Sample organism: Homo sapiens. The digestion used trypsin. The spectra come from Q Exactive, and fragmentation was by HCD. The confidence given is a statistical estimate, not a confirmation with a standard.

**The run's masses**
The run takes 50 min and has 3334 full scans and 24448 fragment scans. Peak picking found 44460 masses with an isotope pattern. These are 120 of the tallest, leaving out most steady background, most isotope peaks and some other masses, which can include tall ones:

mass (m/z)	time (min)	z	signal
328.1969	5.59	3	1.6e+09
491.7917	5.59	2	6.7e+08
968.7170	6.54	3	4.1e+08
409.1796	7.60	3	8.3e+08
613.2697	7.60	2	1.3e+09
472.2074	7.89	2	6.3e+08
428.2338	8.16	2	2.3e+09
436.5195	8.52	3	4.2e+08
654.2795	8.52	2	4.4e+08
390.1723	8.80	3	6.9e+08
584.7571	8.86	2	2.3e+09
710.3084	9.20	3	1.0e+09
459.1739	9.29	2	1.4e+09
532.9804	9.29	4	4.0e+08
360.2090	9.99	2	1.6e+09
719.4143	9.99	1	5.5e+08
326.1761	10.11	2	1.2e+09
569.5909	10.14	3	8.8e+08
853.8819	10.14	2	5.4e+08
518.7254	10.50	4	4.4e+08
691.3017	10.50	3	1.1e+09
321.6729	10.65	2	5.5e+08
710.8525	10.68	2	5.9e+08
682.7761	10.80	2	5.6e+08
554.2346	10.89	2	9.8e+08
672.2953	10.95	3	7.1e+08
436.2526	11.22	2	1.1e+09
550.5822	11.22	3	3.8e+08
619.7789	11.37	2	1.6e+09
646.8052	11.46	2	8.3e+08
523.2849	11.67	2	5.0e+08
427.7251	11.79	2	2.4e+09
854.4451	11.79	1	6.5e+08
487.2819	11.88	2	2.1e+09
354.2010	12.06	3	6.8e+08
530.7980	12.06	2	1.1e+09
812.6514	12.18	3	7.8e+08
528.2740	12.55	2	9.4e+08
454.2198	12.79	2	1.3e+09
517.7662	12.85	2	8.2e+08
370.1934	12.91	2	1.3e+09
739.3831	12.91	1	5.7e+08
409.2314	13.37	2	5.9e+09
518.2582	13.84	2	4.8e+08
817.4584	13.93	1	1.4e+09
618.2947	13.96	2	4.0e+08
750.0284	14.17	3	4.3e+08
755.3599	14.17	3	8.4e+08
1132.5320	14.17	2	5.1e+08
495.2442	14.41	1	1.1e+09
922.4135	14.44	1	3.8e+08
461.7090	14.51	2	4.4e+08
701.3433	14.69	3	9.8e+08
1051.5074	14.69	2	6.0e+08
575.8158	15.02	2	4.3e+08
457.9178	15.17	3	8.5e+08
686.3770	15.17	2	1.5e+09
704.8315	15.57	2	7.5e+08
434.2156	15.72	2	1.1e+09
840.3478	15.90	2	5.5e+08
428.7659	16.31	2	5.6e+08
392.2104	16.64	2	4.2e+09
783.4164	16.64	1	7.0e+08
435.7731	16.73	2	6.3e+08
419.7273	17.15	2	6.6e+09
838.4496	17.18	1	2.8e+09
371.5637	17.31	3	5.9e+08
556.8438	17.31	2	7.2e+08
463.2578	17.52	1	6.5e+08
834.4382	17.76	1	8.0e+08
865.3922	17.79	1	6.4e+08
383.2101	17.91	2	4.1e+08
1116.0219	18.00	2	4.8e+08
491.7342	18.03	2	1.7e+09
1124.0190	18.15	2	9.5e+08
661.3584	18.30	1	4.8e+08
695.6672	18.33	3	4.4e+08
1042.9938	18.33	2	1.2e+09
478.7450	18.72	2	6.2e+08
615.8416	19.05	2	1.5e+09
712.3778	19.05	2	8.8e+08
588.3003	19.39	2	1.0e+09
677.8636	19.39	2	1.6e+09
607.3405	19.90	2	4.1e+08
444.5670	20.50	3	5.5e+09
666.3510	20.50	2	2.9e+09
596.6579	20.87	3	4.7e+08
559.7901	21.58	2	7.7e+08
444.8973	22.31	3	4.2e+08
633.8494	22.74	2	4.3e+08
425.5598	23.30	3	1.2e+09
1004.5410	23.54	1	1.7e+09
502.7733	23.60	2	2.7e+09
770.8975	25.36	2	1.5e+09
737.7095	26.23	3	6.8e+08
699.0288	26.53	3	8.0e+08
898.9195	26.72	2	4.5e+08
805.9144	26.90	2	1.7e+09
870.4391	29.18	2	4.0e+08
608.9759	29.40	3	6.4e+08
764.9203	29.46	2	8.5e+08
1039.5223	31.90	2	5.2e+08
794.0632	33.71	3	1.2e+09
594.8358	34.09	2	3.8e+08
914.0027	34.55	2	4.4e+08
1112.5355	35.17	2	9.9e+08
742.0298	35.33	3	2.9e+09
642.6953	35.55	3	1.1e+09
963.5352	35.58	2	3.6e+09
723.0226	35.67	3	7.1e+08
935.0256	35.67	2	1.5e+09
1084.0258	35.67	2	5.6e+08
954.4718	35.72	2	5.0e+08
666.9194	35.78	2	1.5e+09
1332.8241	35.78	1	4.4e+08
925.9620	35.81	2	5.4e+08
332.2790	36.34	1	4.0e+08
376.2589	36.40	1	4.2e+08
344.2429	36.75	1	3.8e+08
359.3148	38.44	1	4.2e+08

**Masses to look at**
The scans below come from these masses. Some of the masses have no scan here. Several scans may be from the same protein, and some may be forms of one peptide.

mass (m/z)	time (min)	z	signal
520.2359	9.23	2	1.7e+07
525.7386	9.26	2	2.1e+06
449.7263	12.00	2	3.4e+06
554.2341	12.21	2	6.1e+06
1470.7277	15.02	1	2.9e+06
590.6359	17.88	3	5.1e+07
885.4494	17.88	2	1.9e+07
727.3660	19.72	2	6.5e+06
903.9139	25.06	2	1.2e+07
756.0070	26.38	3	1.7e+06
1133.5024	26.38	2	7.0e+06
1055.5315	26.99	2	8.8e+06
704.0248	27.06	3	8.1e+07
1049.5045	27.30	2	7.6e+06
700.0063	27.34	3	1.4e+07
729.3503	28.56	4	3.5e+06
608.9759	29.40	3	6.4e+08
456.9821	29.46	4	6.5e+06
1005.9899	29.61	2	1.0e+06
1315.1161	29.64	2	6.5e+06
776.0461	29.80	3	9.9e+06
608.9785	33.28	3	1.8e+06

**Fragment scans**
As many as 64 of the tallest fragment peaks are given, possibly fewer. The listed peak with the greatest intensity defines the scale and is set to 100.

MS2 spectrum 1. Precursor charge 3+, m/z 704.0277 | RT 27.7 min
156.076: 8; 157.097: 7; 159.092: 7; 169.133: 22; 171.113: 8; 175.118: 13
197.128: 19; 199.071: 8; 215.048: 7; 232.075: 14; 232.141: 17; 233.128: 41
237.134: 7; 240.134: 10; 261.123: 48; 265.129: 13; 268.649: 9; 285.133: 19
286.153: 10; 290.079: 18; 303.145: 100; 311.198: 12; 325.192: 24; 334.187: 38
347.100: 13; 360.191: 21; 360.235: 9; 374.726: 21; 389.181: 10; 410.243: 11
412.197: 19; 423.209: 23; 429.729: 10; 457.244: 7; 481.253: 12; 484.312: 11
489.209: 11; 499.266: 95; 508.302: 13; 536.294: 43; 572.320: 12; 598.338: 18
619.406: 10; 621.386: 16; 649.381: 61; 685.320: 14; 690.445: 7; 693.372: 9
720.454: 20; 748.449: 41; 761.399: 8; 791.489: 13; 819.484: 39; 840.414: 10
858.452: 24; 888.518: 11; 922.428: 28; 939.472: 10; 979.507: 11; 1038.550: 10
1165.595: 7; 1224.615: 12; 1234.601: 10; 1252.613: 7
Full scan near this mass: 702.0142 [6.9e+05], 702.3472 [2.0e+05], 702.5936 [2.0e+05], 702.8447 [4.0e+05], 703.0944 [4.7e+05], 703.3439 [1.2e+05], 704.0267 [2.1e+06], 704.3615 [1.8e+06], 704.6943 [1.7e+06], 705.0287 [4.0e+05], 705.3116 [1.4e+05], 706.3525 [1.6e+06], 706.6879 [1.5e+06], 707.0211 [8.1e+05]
Assignments: y2 at 303.15, y4 at 499.27, b5 at 649.38, PY internal at 261.12, b4 at 536.29, b6 at 748.45, PY-CO internal at 233.13, b7 at 819.48, PVH internal at 334.19, y7 at 858.45, b5(2+) at 325.19, b3 at 423.21, VP-CO internal at 169.13, PYV internal at 360.19, b6(2+) at 374.73, a6 at 720.45, y2-H2O at 285.13, VP internal at 197.13, C[Carbamidomethyl]E internal at 290.08, y5 at 598.34, a5 at 621.39, AC[Carbamidomethyl] internal at 232.08, a7 at 791.49, a4 at 508.30, C[Carbamidomethyl]EG internal at 347.10, a11 at 1224.62, b8-H2O(2+) at 481.25, b7(2+) at 410.24, b8 at 979.51, b11-H2O at 1234.60, y7(2+) at 429.73, b2 at 286.15, b4(2+) at 268.65, PYVPVH internal at 693.37, y6 at 761.40, VA internal at 171.11, PYVP internal at 457.24, b11 at 1252.61, VH internal at 237.13, b10 at 1165.60
Interpretation: ERHIIVAC[Carbamidomethyl]EGSPYVPVHF - 98%
From: Ribonuclease pancreatic (RNASE1, P07998)

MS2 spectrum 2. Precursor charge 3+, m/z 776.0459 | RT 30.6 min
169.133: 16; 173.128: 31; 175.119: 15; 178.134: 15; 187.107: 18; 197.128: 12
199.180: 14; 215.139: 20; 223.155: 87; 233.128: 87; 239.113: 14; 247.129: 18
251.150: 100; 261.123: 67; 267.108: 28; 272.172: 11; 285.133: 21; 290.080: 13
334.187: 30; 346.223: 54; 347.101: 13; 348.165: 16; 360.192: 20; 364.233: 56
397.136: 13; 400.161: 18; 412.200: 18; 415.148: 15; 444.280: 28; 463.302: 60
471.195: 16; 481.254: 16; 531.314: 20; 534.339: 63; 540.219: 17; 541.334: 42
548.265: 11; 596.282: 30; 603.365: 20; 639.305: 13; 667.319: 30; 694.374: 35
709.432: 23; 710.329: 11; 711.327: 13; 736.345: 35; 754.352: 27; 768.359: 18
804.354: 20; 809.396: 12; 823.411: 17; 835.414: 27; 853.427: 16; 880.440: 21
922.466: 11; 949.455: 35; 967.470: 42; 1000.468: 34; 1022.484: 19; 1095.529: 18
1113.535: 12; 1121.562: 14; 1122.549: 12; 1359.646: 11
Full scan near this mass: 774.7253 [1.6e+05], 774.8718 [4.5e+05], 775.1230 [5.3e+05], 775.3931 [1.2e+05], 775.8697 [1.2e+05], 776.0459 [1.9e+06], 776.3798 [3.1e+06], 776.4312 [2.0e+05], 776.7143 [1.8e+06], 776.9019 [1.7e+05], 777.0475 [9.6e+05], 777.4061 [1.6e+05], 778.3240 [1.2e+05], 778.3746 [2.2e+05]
Assignments: b2 at 251.15, a2 at 223.16, b5 at 534.34, b4 at 463.30, b3 at 364.23, b3-H2O at 346.22, b9 at 967.47, b6 at 694.37, b9-H2O at 949.46, y9 at 1000.47, PVHFD internal at 596.28, PVH internal at 334.19, PVHFDA internal at 667.32, b8 at 880.44, PYV internal at 360.19, y7 at 804.35, HFD internal at 400.16, y2 at 247.13, b7 at 823.41, PVHF internal at 481.25, HFDA internal at 471.20, C[Carbamidomethyl]EG internal at 347.10, y12 at 1359.65
Interpretation: HIIVAC[Carbamidomethyl]EGSPYVPVHFDASVE - 99%
From: Ribonuclease pancreatic (RNASE1, P07998)

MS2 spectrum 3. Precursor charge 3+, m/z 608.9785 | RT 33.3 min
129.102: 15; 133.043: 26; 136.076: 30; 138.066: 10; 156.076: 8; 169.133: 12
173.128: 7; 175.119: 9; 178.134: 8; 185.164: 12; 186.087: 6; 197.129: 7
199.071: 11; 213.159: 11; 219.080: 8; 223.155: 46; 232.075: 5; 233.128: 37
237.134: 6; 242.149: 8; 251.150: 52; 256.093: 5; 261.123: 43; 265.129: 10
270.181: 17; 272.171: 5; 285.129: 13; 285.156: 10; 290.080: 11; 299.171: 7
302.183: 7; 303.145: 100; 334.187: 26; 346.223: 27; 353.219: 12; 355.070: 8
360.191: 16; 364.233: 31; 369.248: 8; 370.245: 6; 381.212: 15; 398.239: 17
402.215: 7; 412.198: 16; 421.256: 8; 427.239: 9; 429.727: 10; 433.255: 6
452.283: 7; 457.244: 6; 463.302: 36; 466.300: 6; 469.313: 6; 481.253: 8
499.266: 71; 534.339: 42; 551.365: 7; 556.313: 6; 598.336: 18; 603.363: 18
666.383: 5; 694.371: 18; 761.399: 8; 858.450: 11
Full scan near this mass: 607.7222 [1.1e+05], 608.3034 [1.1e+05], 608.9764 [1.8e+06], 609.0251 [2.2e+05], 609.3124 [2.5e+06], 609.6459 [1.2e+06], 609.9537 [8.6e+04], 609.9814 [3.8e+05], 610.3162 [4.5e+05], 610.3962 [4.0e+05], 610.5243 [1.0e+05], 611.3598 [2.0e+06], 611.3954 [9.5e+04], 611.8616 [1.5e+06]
Compared with scan 1, the neutral mass is about 285.15 Da lighter. Recurring here: scan 1's y2, y4, y5, y6, y7 and y7(2+). Shifted by that mass: that scan's b4 to 251.15 (b2 here), b5 to 364.23 (b3 here), b6 to 463.30 (b4 here), b7 to 534.34 (b5 here), b8 to 694.37 (b6 here).
Assignments: y2 at 303.15, y4 at 499.27, b2 at 251.15, a2 at 223.16, PY internal at 261.12, b5 at 534.34, PY-CO internal at 233.13, b4 at 463.30, b3 at 364.23, immonium Y at 136.08, b3-H2O at 346.22, PVH internal at 334.19, immonium C(cam) at 133.04, y5 at 598.34, b6 at 694.37, PYV internal at 360.19, VP-CO internal at 169.13, IV-CO internal at 185.16, y7 at 858.45, IV internal at 213.16, C[Carbamidomethyl]E internal at 290.08, y7(2+) at 429.73, y4-H2O at 481.25, y6 at 761.40, VP internal at 197.13, y3 at 402.22, VH internal at 237.13, PYVP internal at 457.24, VPVH internal at 433.26, PYVPV internal at 556.31, AC[Carbamidomethyl] internal at 232.08
Interpretation: HIIVAC[Carbamidomethyl]EGSPYVPVHF - 99%
From: Ribonuclease pancreatic (RNASE1, P07998)

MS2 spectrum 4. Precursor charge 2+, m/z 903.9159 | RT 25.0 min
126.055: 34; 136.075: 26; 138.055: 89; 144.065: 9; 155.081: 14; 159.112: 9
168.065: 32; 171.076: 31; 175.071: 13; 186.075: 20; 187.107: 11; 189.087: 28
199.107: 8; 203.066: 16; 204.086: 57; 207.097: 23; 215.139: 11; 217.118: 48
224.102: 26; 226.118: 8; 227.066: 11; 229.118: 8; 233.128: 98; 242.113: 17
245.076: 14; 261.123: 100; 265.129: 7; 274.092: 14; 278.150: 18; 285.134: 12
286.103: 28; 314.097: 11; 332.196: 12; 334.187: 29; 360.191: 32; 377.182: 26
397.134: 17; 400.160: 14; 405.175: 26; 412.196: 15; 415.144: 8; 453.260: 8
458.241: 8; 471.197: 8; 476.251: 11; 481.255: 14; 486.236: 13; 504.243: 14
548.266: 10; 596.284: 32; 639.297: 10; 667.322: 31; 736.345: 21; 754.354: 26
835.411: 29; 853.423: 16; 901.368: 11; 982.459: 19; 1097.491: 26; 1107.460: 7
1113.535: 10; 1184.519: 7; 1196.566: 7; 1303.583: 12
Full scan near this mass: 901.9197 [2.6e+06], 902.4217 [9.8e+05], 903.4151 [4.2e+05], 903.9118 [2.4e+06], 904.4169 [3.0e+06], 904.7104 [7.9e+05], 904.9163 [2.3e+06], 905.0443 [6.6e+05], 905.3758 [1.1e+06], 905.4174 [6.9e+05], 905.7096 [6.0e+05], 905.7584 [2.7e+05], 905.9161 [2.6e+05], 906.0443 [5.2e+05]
Assignments: y2-H2O at 189.09, immonium Y at 136.08, b3-H2O at 224.10, a4 at 377.18, b4 at 405.18, y2 at 207.10, b3 at 242.11, b5 at 504.24, b5-H2O at 486.24, y12 at 1303.58, a5 at 476.25, y10 at 1107.46
Interpretation: GSPYVPVHFDASVEDST - 75%
From: Ribonuclease pancreatic (RNASE1, P07998), if the peptide is right

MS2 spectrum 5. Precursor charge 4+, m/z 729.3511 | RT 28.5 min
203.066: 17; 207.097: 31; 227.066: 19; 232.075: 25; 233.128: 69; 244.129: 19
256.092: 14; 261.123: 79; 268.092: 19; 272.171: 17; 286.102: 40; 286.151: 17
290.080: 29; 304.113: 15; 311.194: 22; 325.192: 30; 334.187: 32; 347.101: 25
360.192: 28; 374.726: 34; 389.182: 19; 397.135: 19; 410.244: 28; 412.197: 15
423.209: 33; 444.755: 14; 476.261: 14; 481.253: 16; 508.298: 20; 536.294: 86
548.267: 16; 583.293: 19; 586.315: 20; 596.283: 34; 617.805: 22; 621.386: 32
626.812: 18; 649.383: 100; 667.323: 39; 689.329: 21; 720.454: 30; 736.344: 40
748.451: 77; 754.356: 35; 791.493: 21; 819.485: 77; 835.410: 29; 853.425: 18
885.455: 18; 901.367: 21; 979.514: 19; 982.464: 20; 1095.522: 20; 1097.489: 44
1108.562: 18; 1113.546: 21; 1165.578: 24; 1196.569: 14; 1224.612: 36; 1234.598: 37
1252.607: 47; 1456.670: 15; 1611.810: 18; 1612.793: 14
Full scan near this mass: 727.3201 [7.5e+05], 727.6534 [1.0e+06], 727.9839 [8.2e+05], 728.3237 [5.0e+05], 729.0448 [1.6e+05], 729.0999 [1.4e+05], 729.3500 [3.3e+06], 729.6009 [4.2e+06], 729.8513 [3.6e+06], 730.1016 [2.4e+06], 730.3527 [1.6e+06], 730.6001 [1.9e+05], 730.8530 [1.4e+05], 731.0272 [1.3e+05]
Relative to scan 1, the neutral mass is about 804.31 Da heavier. The peaks in common include scan 1's b5(2+), b6, b6(2+), b7, b7(2+), b8, b10 and b11.
Assignments: b5 at 649.38, b4 at 536.29, PY internal at 261.12, b7 at 819.49, b6 at 748.45, PY-CO internal at 233.13, b11 at 1252.61, PVHFDA internal at 667.32, b11-H2O at 1234.60, a11 at 1224.61, PVHFD internal at 596.28, b6(2+) at 374.73, b3 at 423.21, PVH internal at 334.19, a5 at 621.39, y2 at 207.10, b5(2+) at 325.19, a6 at 720.45, C[Carbamidomethyl]E internal at 290.08, b7(2+) at 410.24, PYV internal at 360.19, AC[Carbamidomethyl] internal at 232.08, C[Carbamidomethyl]EG internal at 347.10, b10 at 1165.58, b11-H2O(2+) at 617.81, a7 at 791.49, b19-NH3(2+) at 1095.52, a4 at 508.30, b8 at 979.51, b10(2+) at 583.29, b9 at 1108.56, b11(2+) at 626.81, b14 at 1611.81, b2 at 286.15, DS internal at 203.07, b8-H2O(2+) at 481.25, y3-H2O at 304.11
Interpretation: ERHIIVAC[Carbamidomethyl]EGSPYVPVHFDASVEDST - 90%
From: Ribonuclease pancreatic (RNASE1, P07998)

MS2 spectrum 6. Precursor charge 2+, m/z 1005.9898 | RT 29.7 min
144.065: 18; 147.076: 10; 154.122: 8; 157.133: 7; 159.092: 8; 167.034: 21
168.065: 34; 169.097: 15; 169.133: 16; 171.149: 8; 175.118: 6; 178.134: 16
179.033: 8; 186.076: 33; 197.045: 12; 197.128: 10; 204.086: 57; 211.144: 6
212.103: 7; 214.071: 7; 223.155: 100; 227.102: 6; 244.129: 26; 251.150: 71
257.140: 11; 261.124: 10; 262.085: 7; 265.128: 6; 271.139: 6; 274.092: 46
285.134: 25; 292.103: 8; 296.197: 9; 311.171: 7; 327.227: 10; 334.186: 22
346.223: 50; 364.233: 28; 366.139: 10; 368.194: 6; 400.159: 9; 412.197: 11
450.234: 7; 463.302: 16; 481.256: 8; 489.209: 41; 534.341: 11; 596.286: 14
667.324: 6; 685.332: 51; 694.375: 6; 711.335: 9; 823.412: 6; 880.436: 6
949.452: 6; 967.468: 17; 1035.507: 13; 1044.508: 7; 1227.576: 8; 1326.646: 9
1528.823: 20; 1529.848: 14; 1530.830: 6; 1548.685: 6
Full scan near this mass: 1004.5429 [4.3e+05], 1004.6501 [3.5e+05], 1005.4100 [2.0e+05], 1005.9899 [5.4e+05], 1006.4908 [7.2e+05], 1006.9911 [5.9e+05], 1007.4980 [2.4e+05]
Relative to scan 3, this peptide measures about 186.05 Da heavier. The peaks in common include scan 3's b2, b3, b4, b5 and b6. Shifted by that mass: that scan's y2 to 489.21 (y4 here), y4 to 685.33 (y6 here), y7 to 1044.51 (y9 here).
Assignments: a2 at 223.16, b2 at 251.15, y6 at 685.33, b3-H2O at 346.22, y4 at 489.21, b3 at 364.23, HF internal at 285.13, PVH internal at 334.19, b9 at 967.47, b4 at 463.30, VP-CO internal at 169.13, PVHFD internal at 596.29, b5 at 534.34, HF-CO internal at 257.14, VP internal at 197.13, PY internal at 261.12, HFD internal at 400.16, b12 at 1326.65, VPV internal at 296.20, PVHF internal at 481.26, b11 at 1227.58, y9 at 1044.51, b7 at 823.41, b9-H2O at 949.45, y6-H2O at 667.32, y14 at 1548.69, b8 at 880.44, b6 at 694.38
Interpretation: HIIVAC[Carbamidomethyl]EGSPYVPVHFDA - 99%
From: Ribonuclease pancreatic (RNASE1, P07998)

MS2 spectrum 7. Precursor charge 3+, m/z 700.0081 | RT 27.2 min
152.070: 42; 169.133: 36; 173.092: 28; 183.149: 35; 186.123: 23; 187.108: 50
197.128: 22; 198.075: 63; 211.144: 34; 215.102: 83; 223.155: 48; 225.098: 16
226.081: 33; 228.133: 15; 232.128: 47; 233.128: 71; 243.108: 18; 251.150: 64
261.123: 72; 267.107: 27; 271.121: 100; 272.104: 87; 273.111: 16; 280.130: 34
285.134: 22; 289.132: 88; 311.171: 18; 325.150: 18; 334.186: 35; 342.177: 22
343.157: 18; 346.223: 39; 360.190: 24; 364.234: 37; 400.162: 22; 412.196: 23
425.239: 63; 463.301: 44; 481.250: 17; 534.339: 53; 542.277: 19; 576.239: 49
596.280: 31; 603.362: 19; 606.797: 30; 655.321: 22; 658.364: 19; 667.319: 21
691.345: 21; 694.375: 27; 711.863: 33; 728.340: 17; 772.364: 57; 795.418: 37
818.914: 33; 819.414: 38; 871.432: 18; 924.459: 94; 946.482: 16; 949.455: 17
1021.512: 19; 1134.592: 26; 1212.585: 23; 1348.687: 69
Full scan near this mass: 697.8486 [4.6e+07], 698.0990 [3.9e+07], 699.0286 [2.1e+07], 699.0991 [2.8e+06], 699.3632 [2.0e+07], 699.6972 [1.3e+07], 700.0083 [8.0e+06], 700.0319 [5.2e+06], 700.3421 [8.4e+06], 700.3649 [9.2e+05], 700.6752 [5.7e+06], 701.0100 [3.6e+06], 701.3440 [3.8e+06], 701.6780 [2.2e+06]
Relative to scan 6, the neutral mass is about 87.04 Da heavier. Shared peaks include that scan's b2, b3, b4, b5 and b6. Shifted by that mass: scan 6's y4 to 576.24 (y5 here), y6 to 772.36 (y7 here).
Assignments: b2 at 251.15, y7 at 772.36, b5 at 534.34, y5 at 576.24, a2 at 223.16, b4 at 463.30, b3-H2O at 346.22, b3 at 364.23, b6 at 694.38, y8 at 871.43, b9-H2O at 949.46
Interpretation: HIIVAC[Carbamidomethyl]EGSPYVPVHFDAS - 90%
From: Ribonuclease pancreatic (RNASE1, P07998)

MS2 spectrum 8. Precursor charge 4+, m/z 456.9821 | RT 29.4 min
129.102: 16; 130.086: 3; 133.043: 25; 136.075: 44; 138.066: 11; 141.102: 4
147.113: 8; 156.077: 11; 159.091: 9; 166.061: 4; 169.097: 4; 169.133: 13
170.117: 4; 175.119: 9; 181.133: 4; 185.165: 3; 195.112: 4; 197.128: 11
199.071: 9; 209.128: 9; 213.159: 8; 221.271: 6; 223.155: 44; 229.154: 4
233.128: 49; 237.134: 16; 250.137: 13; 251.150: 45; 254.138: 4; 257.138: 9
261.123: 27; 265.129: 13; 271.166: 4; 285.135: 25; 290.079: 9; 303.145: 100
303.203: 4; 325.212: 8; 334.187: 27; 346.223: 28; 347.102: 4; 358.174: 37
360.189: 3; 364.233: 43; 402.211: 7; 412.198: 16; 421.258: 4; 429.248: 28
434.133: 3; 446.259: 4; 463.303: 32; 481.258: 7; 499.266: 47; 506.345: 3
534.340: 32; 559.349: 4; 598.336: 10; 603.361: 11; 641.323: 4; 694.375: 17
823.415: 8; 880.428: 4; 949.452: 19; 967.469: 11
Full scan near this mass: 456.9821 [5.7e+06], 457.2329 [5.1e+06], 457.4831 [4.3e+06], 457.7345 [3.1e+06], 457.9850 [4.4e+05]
The same neutral mass as scan 3, in a different charge state, but 4 min earlier. The peaks in common include that scan's b3, b4, b5, b6, y2, y3, y4 and y5.
Assignments: y2 at 303.15, PY-CO internal at 233.13, y4 at 499.27, b2 at 251.15, immonium Y at 136.08, a2 at 223.16, b3 at 364.23, b5 at 534.34, b4 at 463.30, b3-H2O at 346.22, PY internal at 261.12, PVH internal at 334.19, y2-H2O at 285.14, immonium C(cam) at 133.04, b9-H2O at 949.45, b6 at 694.38, VH internal at 237.13, y4(2+) at 250.14, VP-CO internal at 169.13, b9 at 967.47, VP internal at 197.13, y5 at 598.34, C[Carbamidomethyl]E internal at 290.08, b7 at 823.42, IV internal at 213.16, y3 at 402.21, y4-H2O at 481.26, C[Carbamidomethyl]EG internal at 347.10, b8 at 880.43, C[Carbamidomethyl]EGS internal at 434.13, a5 at 506.35, PYV internal at 360.19, IV-CO internal at 185.17
Interpretation: HIIVAC[Carbamidomethyl]EGSPYVPVHF - 99%
From: Ribonuclease pancreatic (RNASE1, P07998)

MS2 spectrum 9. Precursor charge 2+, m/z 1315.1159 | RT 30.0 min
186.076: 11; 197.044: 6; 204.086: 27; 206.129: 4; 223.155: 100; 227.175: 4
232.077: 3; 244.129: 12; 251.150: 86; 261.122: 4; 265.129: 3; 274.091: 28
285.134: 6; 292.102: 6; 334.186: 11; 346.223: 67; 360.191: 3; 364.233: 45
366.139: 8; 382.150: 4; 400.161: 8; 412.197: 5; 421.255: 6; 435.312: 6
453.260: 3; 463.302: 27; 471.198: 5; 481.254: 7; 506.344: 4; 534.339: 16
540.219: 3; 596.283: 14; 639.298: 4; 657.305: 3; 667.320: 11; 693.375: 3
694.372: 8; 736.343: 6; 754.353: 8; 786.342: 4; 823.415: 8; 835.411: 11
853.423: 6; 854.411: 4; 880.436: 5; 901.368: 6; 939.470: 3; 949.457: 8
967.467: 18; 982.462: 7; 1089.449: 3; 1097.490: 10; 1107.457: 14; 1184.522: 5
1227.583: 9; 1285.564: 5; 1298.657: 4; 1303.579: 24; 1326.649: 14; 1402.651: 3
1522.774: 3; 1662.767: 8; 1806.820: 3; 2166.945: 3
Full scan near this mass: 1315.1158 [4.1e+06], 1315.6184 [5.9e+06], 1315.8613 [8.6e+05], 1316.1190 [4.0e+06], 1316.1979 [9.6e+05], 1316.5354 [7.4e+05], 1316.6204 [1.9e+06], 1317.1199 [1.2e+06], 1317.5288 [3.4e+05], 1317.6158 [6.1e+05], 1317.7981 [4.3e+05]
Relative to scan 5, the neutral mass is about 285.16 Da lighter. Shifted by that mass: scan 5's b5 to 364.23 (b3 here), b6 to 463.30 (b4 here), b7 to 534.34 (b5 here), b8 to 694.37 (b6 here), b9 to 823.42 (b7 here).
Assignments: a2 at 223.16, b2 at 251.15, b3-H2O at 346.22, b3 at 364.23, b4 at 463.30, y12 at 1303.58, b9 at 967.47, b5 at 534.34, b12 at 1326.65, y10 at 1107.46, PVHFD internal at 596.28, PVHFDA internal at 667.32, PVH internal at 334.19, b11 at 1227.58, b7 at 823.42, HFD internal at 400.16, y15 at 1662.77, b6 at 694.37, b9-H2O at 949.46, PVHF internal at 481.25, HF internal at 285.13, y12-H2O at 1285.56, HFDA internal at 471.20, b8 at 880.44, a5 at 506.34, II internal at 227.18, a12 at 1298.66, PY internal at 261.12, y17 at 1806.82, y20 at 2166.95, b14 at 1522.77, AC[Carbamidomethyl] internal at 232.08, PYV internal at 360.19, y13 at 1402.65, a9 at 939.47, y10-H2O at 1089.45, PYVPVH internal at 693.38
Interpretation: HIIVAC[Carbamidomethyl]EGSPYVPVHFDASVEDST - 90%
From: Ribonuclease pancreatic (RNASE1, P07998)

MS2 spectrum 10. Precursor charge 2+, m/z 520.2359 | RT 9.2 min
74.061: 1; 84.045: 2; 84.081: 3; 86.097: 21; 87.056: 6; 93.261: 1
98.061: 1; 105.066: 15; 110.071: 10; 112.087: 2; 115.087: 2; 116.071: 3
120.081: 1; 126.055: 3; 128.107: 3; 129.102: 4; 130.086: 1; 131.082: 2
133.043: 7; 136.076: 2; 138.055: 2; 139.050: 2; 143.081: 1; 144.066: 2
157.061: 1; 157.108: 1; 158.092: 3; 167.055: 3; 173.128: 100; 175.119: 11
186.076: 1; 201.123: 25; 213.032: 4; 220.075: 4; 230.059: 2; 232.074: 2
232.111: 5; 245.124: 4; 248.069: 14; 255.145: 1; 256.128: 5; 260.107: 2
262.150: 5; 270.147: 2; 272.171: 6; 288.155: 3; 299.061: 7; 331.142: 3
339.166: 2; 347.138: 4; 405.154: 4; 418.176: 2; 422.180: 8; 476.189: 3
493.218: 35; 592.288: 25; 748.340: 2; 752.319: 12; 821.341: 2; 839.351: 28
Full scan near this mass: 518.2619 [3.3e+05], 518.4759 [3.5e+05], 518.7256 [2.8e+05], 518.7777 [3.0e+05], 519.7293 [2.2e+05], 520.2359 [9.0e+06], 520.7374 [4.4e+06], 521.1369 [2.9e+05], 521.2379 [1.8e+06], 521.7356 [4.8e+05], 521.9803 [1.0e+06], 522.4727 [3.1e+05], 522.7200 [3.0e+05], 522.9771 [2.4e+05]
Assignments: a2 at 173.13, y4 at 493.22, y7 at 839.35, b2 at 201.12, y5 at 592.29, immonium L/I at 86.10, SC[Carbamidomethyl] internal at 248.07, y6 at 752.32, y1 at 175.12, y3 at 422.18, immonium C(cam) at 133.04, C[Carbamidomethyl]V-CO internal at 232.11, y2 at 262.15, SC[Carbamidomethyl]V internal at 347.14, y3-NH3 at 405.15, y2-NH3 at 245.12, SC[Carbamidomethyl]-CO internal at 220.08, y4-NH3 at 476.19, C[Carbamidomethyl]VA internal at 331.14, y1-NH3 at 158.09, b3 at 288.16, immonium R-NH3 at 112.09, b3-H2O at 270.15, C[Carbamidomethyl]V internal at 260.11, SC[Carbamidomethyl]-H2O internal at 230.06, AC[Carbamidomethyl] internal at 232.07, y7-H2O at 821.34, SC[Carbamidomethyl]VA internal at 418.18, y1-H2O at 157.11
Interpretation: SLSC[Carbamidomethyl]VAC[Carbamidomethyl]SR - 99%
From: Interleukin-18-binding protein (IL18BP, O95998)

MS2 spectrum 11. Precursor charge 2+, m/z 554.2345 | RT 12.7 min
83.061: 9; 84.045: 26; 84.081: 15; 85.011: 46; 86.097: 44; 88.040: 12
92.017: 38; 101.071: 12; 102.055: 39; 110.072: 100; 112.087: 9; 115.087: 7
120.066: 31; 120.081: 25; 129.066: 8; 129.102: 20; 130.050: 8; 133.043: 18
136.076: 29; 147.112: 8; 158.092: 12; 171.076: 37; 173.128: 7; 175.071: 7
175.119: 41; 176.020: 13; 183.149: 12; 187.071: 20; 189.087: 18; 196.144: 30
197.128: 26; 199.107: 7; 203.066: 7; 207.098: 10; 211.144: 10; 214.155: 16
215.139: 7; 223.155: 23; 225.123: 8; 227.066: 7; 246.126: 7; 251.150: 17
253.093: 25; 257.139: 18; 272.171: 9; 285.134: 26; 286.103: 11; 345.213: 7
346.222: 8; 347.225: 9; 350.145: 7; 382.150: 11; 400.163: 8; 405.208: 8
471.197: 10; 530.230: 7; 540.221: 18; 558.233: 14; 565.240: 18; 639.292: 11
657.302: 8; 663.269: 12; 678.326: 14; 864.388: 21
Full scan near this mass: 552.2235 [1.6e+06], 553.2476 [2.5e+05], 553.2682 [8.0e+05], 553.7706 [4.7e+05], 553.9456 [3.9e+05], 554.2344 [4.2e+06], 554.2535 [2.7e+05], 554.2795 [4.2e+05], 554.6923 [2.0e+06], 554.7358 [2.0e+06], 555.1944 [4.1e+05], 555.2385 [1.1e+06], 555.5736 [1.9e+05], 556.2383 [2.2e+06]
Assignments: immonium H at 110.07, y1-H2O at 102.06, y1 at 120.07, immonium E-H2O at 84.05, b2 at 285.13, immonium F at 120.08, a2 at 257.14, b5-H2O at 540.22, y2-H2O at 189.09, b5 at 558.23, immonium D at 88.04, b6-H2O at 639.29, b3-H2O at 382.15, y2 at 207.10, b4 at 471.20, b3 at 400.16, b6 at 657.30
Interpretation: HFDASVEDST - 99%
From: Ribonuclease pancreatic (RNASE1, P07998)

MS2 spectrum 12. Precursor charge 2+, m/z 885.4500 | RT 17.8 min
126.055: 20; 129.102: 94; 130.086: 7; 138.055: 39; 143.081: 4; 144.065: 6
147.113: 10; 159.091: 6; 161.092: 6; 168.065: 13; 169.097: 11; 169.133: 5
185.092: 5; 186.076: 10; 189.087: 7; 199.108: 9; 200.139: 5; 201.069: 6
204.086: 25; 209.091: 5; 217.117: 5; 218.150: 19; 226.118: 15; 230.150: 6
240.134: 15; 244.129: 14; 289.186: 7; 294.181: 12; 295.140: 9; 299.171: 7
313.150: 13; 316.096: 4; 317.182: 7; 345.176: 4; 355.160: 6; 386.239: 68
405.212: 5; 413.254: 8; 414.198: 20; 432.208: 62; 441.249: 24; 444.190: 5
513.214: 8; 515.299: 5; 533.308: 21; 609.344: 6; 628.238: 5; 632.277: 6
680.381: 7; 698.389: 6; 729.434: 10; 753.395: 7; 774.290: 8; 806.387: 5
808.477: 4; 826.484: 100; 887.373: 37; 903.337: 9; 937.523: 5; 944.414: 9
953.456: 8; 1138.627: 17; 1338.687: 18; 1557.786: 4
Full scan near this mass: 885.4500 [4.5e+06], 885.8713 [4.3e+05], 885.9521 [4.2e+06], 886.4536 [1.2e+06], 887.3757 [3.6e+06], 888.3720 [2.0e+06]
Assignments: y8 at 826.48, y1-H2O at 129.10, y4 at 386.24, b4 at 432.21, PPVF internal at 441.25, y5 at 533.31, b4-H2O at 414.20, y2 at 218.15, y13 at 1338.69, y11 at 1138.63, PAA internal at 240.13, QP internal at 226.12, KD internal at 244.13, PSQ internal at 313.15, PPV internal at 294.18, PA internal at 169.10, y7 at 729.43, y1 at 147.11, PSQ-H2O internal at 295.14, b9 at 944.41, PCPSQ internal at 513.21, b3-H2O at 299.17, y3 at 289.19, b2 at 189.09, b3 at 317.18, y1-NH3 at 130.09, PC internal at 201.07, b6 at 632.28, TK internal at 230.15, PPVFPA internal at 609.34, a2 at 161.09, KDPC internal at 444.19, PS internal at 185.09, y2-H2O at 200.14, TKD internal at 345.18, AA internal at 143.08, DPC internal at 316.10
Interpretation: STKDPCPSQPPVFPAAK - 99%
From: Interleukin-18-binding protein (IL18BP, O95998)

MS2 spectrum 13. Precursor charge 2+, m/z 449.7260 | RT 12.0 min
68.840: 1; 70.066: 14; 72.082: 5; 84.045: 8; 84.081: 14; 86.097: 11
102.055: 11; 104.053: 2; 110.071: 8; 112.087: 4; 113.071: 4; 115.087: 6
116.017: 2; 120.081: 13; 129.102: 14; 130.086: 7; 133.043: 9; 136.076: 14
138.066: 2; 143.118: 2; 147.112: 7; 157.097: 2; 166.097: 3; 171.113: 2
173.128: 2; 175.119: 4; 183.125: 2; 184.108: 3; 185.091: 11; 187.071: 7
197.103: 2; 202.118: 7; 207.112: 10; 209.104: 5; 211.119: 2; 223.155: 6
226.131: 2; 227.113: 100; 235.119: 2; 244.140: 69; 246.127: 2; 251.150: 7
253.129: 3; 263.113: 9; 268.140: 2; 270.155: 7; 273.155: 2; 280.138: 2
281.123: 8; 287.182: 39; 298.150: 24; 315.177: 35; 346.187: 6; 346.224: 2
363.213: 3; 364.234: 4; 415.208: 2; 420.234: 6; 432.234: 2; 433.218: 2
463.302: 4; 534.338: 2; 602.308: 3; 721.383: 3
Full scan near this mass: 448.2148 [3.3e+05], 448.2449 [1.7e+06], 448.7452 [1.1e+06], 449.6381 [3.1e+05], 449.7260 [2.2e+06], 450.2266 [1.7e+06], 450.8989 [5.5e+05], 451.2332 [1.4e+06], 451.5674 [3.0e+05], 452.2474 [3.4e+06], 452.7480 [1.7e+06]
Assignments: immonium L/I at 86.10, immonium E at 102.06, immonium C(cam) at 133.04, immonium E-H2O at 84.05, immonium H at 110.07, b2 at 251.15, y2-H2O at 187.07, a2 at 223.16, immonium V at 72.08, b4 at 463.30, b3 at 364.23, b3-H2O at 346.22, b5 at 534.34
Interpretation: HIIVAC[Carbamidomethyl]EG - 35%
From: Ribonuclease pancreatic (RNASE1, P07998), if the peptide is right

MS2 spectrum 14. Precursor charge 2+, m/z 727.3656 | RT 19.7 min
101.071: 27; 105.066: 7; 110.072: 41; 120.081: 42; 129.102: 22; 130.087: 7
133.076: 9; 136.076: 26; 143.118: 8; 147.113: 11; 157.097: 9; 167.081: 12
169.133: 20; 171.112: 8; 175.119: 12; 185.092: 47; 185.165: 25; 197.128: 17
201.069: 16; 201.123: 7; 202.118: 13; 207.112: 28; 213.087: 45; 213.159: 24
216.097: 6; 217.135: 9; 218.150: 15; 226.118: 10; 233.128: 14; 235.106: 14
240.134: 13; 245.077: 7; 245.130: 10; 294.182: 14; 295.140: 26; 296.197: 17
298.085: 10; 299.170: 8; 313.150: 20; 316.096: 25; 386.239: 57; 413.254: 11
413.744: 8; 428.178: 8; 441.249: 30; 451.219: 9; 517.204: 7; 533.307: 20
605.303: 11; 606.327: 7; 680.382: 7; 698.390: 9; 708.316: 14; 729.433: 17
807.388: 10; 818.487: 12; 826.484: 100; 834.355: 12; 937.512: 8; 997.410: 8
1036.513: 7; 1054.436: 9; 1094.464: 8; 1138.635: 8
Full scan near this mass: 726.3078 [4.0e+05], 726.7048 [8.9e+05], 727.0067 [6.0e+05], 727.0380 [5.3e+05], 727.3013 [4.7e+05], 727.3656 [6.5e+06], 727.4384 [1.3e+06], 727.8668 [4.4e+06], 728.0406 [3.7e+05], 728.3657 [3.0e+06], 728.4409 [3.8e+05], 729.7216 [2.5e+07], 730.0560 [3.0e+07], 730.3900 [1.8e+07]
Against scan 12, this peptide measures about 316.17 Da lighter. Shared peaks include that scan's y1, y2, y4, y5, y7, y8 and y11.
Assignments: y8 at 826.48, y4 at 386.24, a2 at 185.09, b2 at 213.09, immonium F at 120.08, PPVF internal at 441.25, immonium Q at 101.07, PSQ-H2O internal at 295.14, b3 at 316.10, y1-H2O at 129.10, PSQ internal at 313.15, y5 at 533.31, y7 at 729.43, y2 at 218.15, PPV internal at 294.18, PAA internal at 240.13, y1 at 147.11, b3-H2O at 298.09, y11 at 1138.64, y8(2+) at 413.74, y9-NH3 at 937.51, y2-NH3 at 201.12, y1-NH3 at 130.09, PSQPPV internal at 606.33
Interpretation: DPCPSQPPVFPAAK - 99%
From: Interleukin-18-binding protein (IL18BP, O95998)

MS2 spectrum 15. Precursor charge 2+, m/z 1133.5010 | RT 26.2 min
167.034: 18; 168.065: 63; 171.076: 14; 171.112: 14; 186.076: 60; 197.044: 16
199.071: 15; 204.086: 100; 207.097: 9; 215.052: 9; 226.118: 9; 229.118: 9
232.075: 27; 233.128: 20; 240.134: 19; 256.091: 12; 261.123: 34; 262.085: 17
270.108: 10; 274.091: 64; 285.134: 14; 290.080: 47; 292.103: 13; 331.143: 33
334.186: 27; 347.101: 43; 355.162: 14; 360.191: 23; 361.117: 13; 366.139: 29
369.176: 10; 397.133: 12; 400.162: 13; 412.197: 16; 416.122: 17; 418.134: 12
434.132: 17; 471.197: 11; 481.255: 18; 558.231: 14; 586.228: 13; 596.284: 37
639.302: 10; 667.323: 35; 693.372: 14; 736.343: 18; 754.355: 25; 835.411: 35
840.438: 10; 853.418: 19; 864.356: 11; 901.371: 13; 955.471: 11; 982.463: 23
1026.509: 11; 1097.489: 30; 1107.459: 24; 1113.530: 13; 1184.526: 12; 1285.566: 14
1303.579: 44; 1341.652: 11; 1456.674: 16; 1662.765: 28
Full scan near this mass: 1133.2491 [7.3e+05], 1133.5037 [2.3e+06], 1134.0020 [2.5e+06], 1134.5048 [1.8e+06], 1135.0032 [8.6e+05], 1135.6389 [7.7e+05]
Relative to scan 9, the neutral mass is about 363.23 Da lighter. Recurring here: that scan's y10, y12 and y15. Moved by the same mass: that scan's b5 to 171.11 (b2 here), b6 to 331.14 (b3 here), b11 to 864.36 (b8 here).
Assignments: y12 at 1303.58, b3 at 331.14, y15 at 1662.77, y10 at 1107.46, b2 at 171.11, y12-H2O at 1285.57, b6-H2O at 586.23, b8 at 864.36, y2 at 207.10
Interpretation: VAC[Carbamidomethyl]EGSPYVPVHFDASVEDST - 90%
From: Ribonuclease pancreatic (RNASE1, P07998)

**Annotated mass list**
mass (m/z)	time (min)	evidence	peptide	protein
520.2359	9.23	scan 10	SLSC[Carbamidomethyl]VAC[Carbamidomethyl]SR	IL18BP
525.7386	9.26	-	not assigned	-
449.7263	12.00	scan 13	HIIVAC[Carbamidomethyl]EG (only a guess)	RNASE1, if the peptide is right
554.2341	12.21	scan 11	HFDASVEDST	RNASE1
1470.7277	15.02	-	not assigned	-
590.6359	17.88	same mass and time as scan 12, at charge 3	STKDPCPSQPPVFPAAK	IL18BP
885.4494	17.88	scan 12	STKDPCPSQPPVFPAAK	IL18BP
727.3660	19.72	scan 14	DPCPSQPPVFPAAK	IL18BP
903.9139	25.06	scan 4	GSPYVPVHFDASVEDST (uncertain)	RNASE1, if the peptide is right
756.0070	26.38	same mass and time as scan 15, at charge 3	VAC[Carbamidomethyl]EGSPYVPVHFDASVEDST	RNASE1
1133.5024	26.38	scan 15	VAC[Carbamidomethyl]EGSPYVPVHFDASVEDST	RNASE1
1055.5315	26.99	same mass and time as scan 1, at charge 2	ERHIIVAC[Carbamidomethyl]EGSPYVPVHF	RNASE1
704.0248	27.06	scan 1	ERHIIVAC[Carbamidomethyl]EGSPYVPVHF	RNASE1
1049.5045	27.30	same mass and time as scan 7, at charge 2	HIIVAC[Carbamidomethyl]EGSPYVPVHFDAS	RNASE1
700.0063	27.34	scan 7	HIIVAC[Carbamidomethyl]EGSPYVPVHFDAS	RNASE1
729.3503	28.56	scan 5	ERHIIVAC[Carbamidomethyl]EGSPYVPVHFDASVEDST	RNASE1
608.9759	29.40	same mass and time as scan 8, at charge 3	HIIVAC[Carbamidomethyl]EGSPYVPVHF	RNASE1
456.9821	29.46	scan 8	HIIVAC[Carbamidomethyl]EGSPYVPVHF	RNASE1
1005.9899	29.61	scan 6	HIIVAC[Carbamidomethyl]EGSPYVPVHFDA	RNASE1
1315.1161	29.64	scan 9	HIIVAC[Carbamidomethyl]EGSPYVPVHFDASVEDST	RNASE1
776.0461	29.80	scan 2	HIIVAC[Carbamidomethyl]EGSPYVPVHFDASVE	RNASE1
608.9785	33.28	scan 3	HIIVAC[Carbamidomethyl]EGSPYVPVHF	RNASE1

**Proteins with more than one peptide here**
- Scans 1, 2, 3, 5, 6, 7, 8, 9, 11 and 15: 9 peptides of Ribonuclease pancreatic (RNASE1, P07998). These scans cover residues 131-156 of its 156 residues. Scans 4 and 13 may belong here too.
- Scans 10, 12 and 14: 3 peptides of Interleukin-18-binding protein (IL18BP, O95998). These scans cover residues 46-62 and 83-91 of its 194 residues.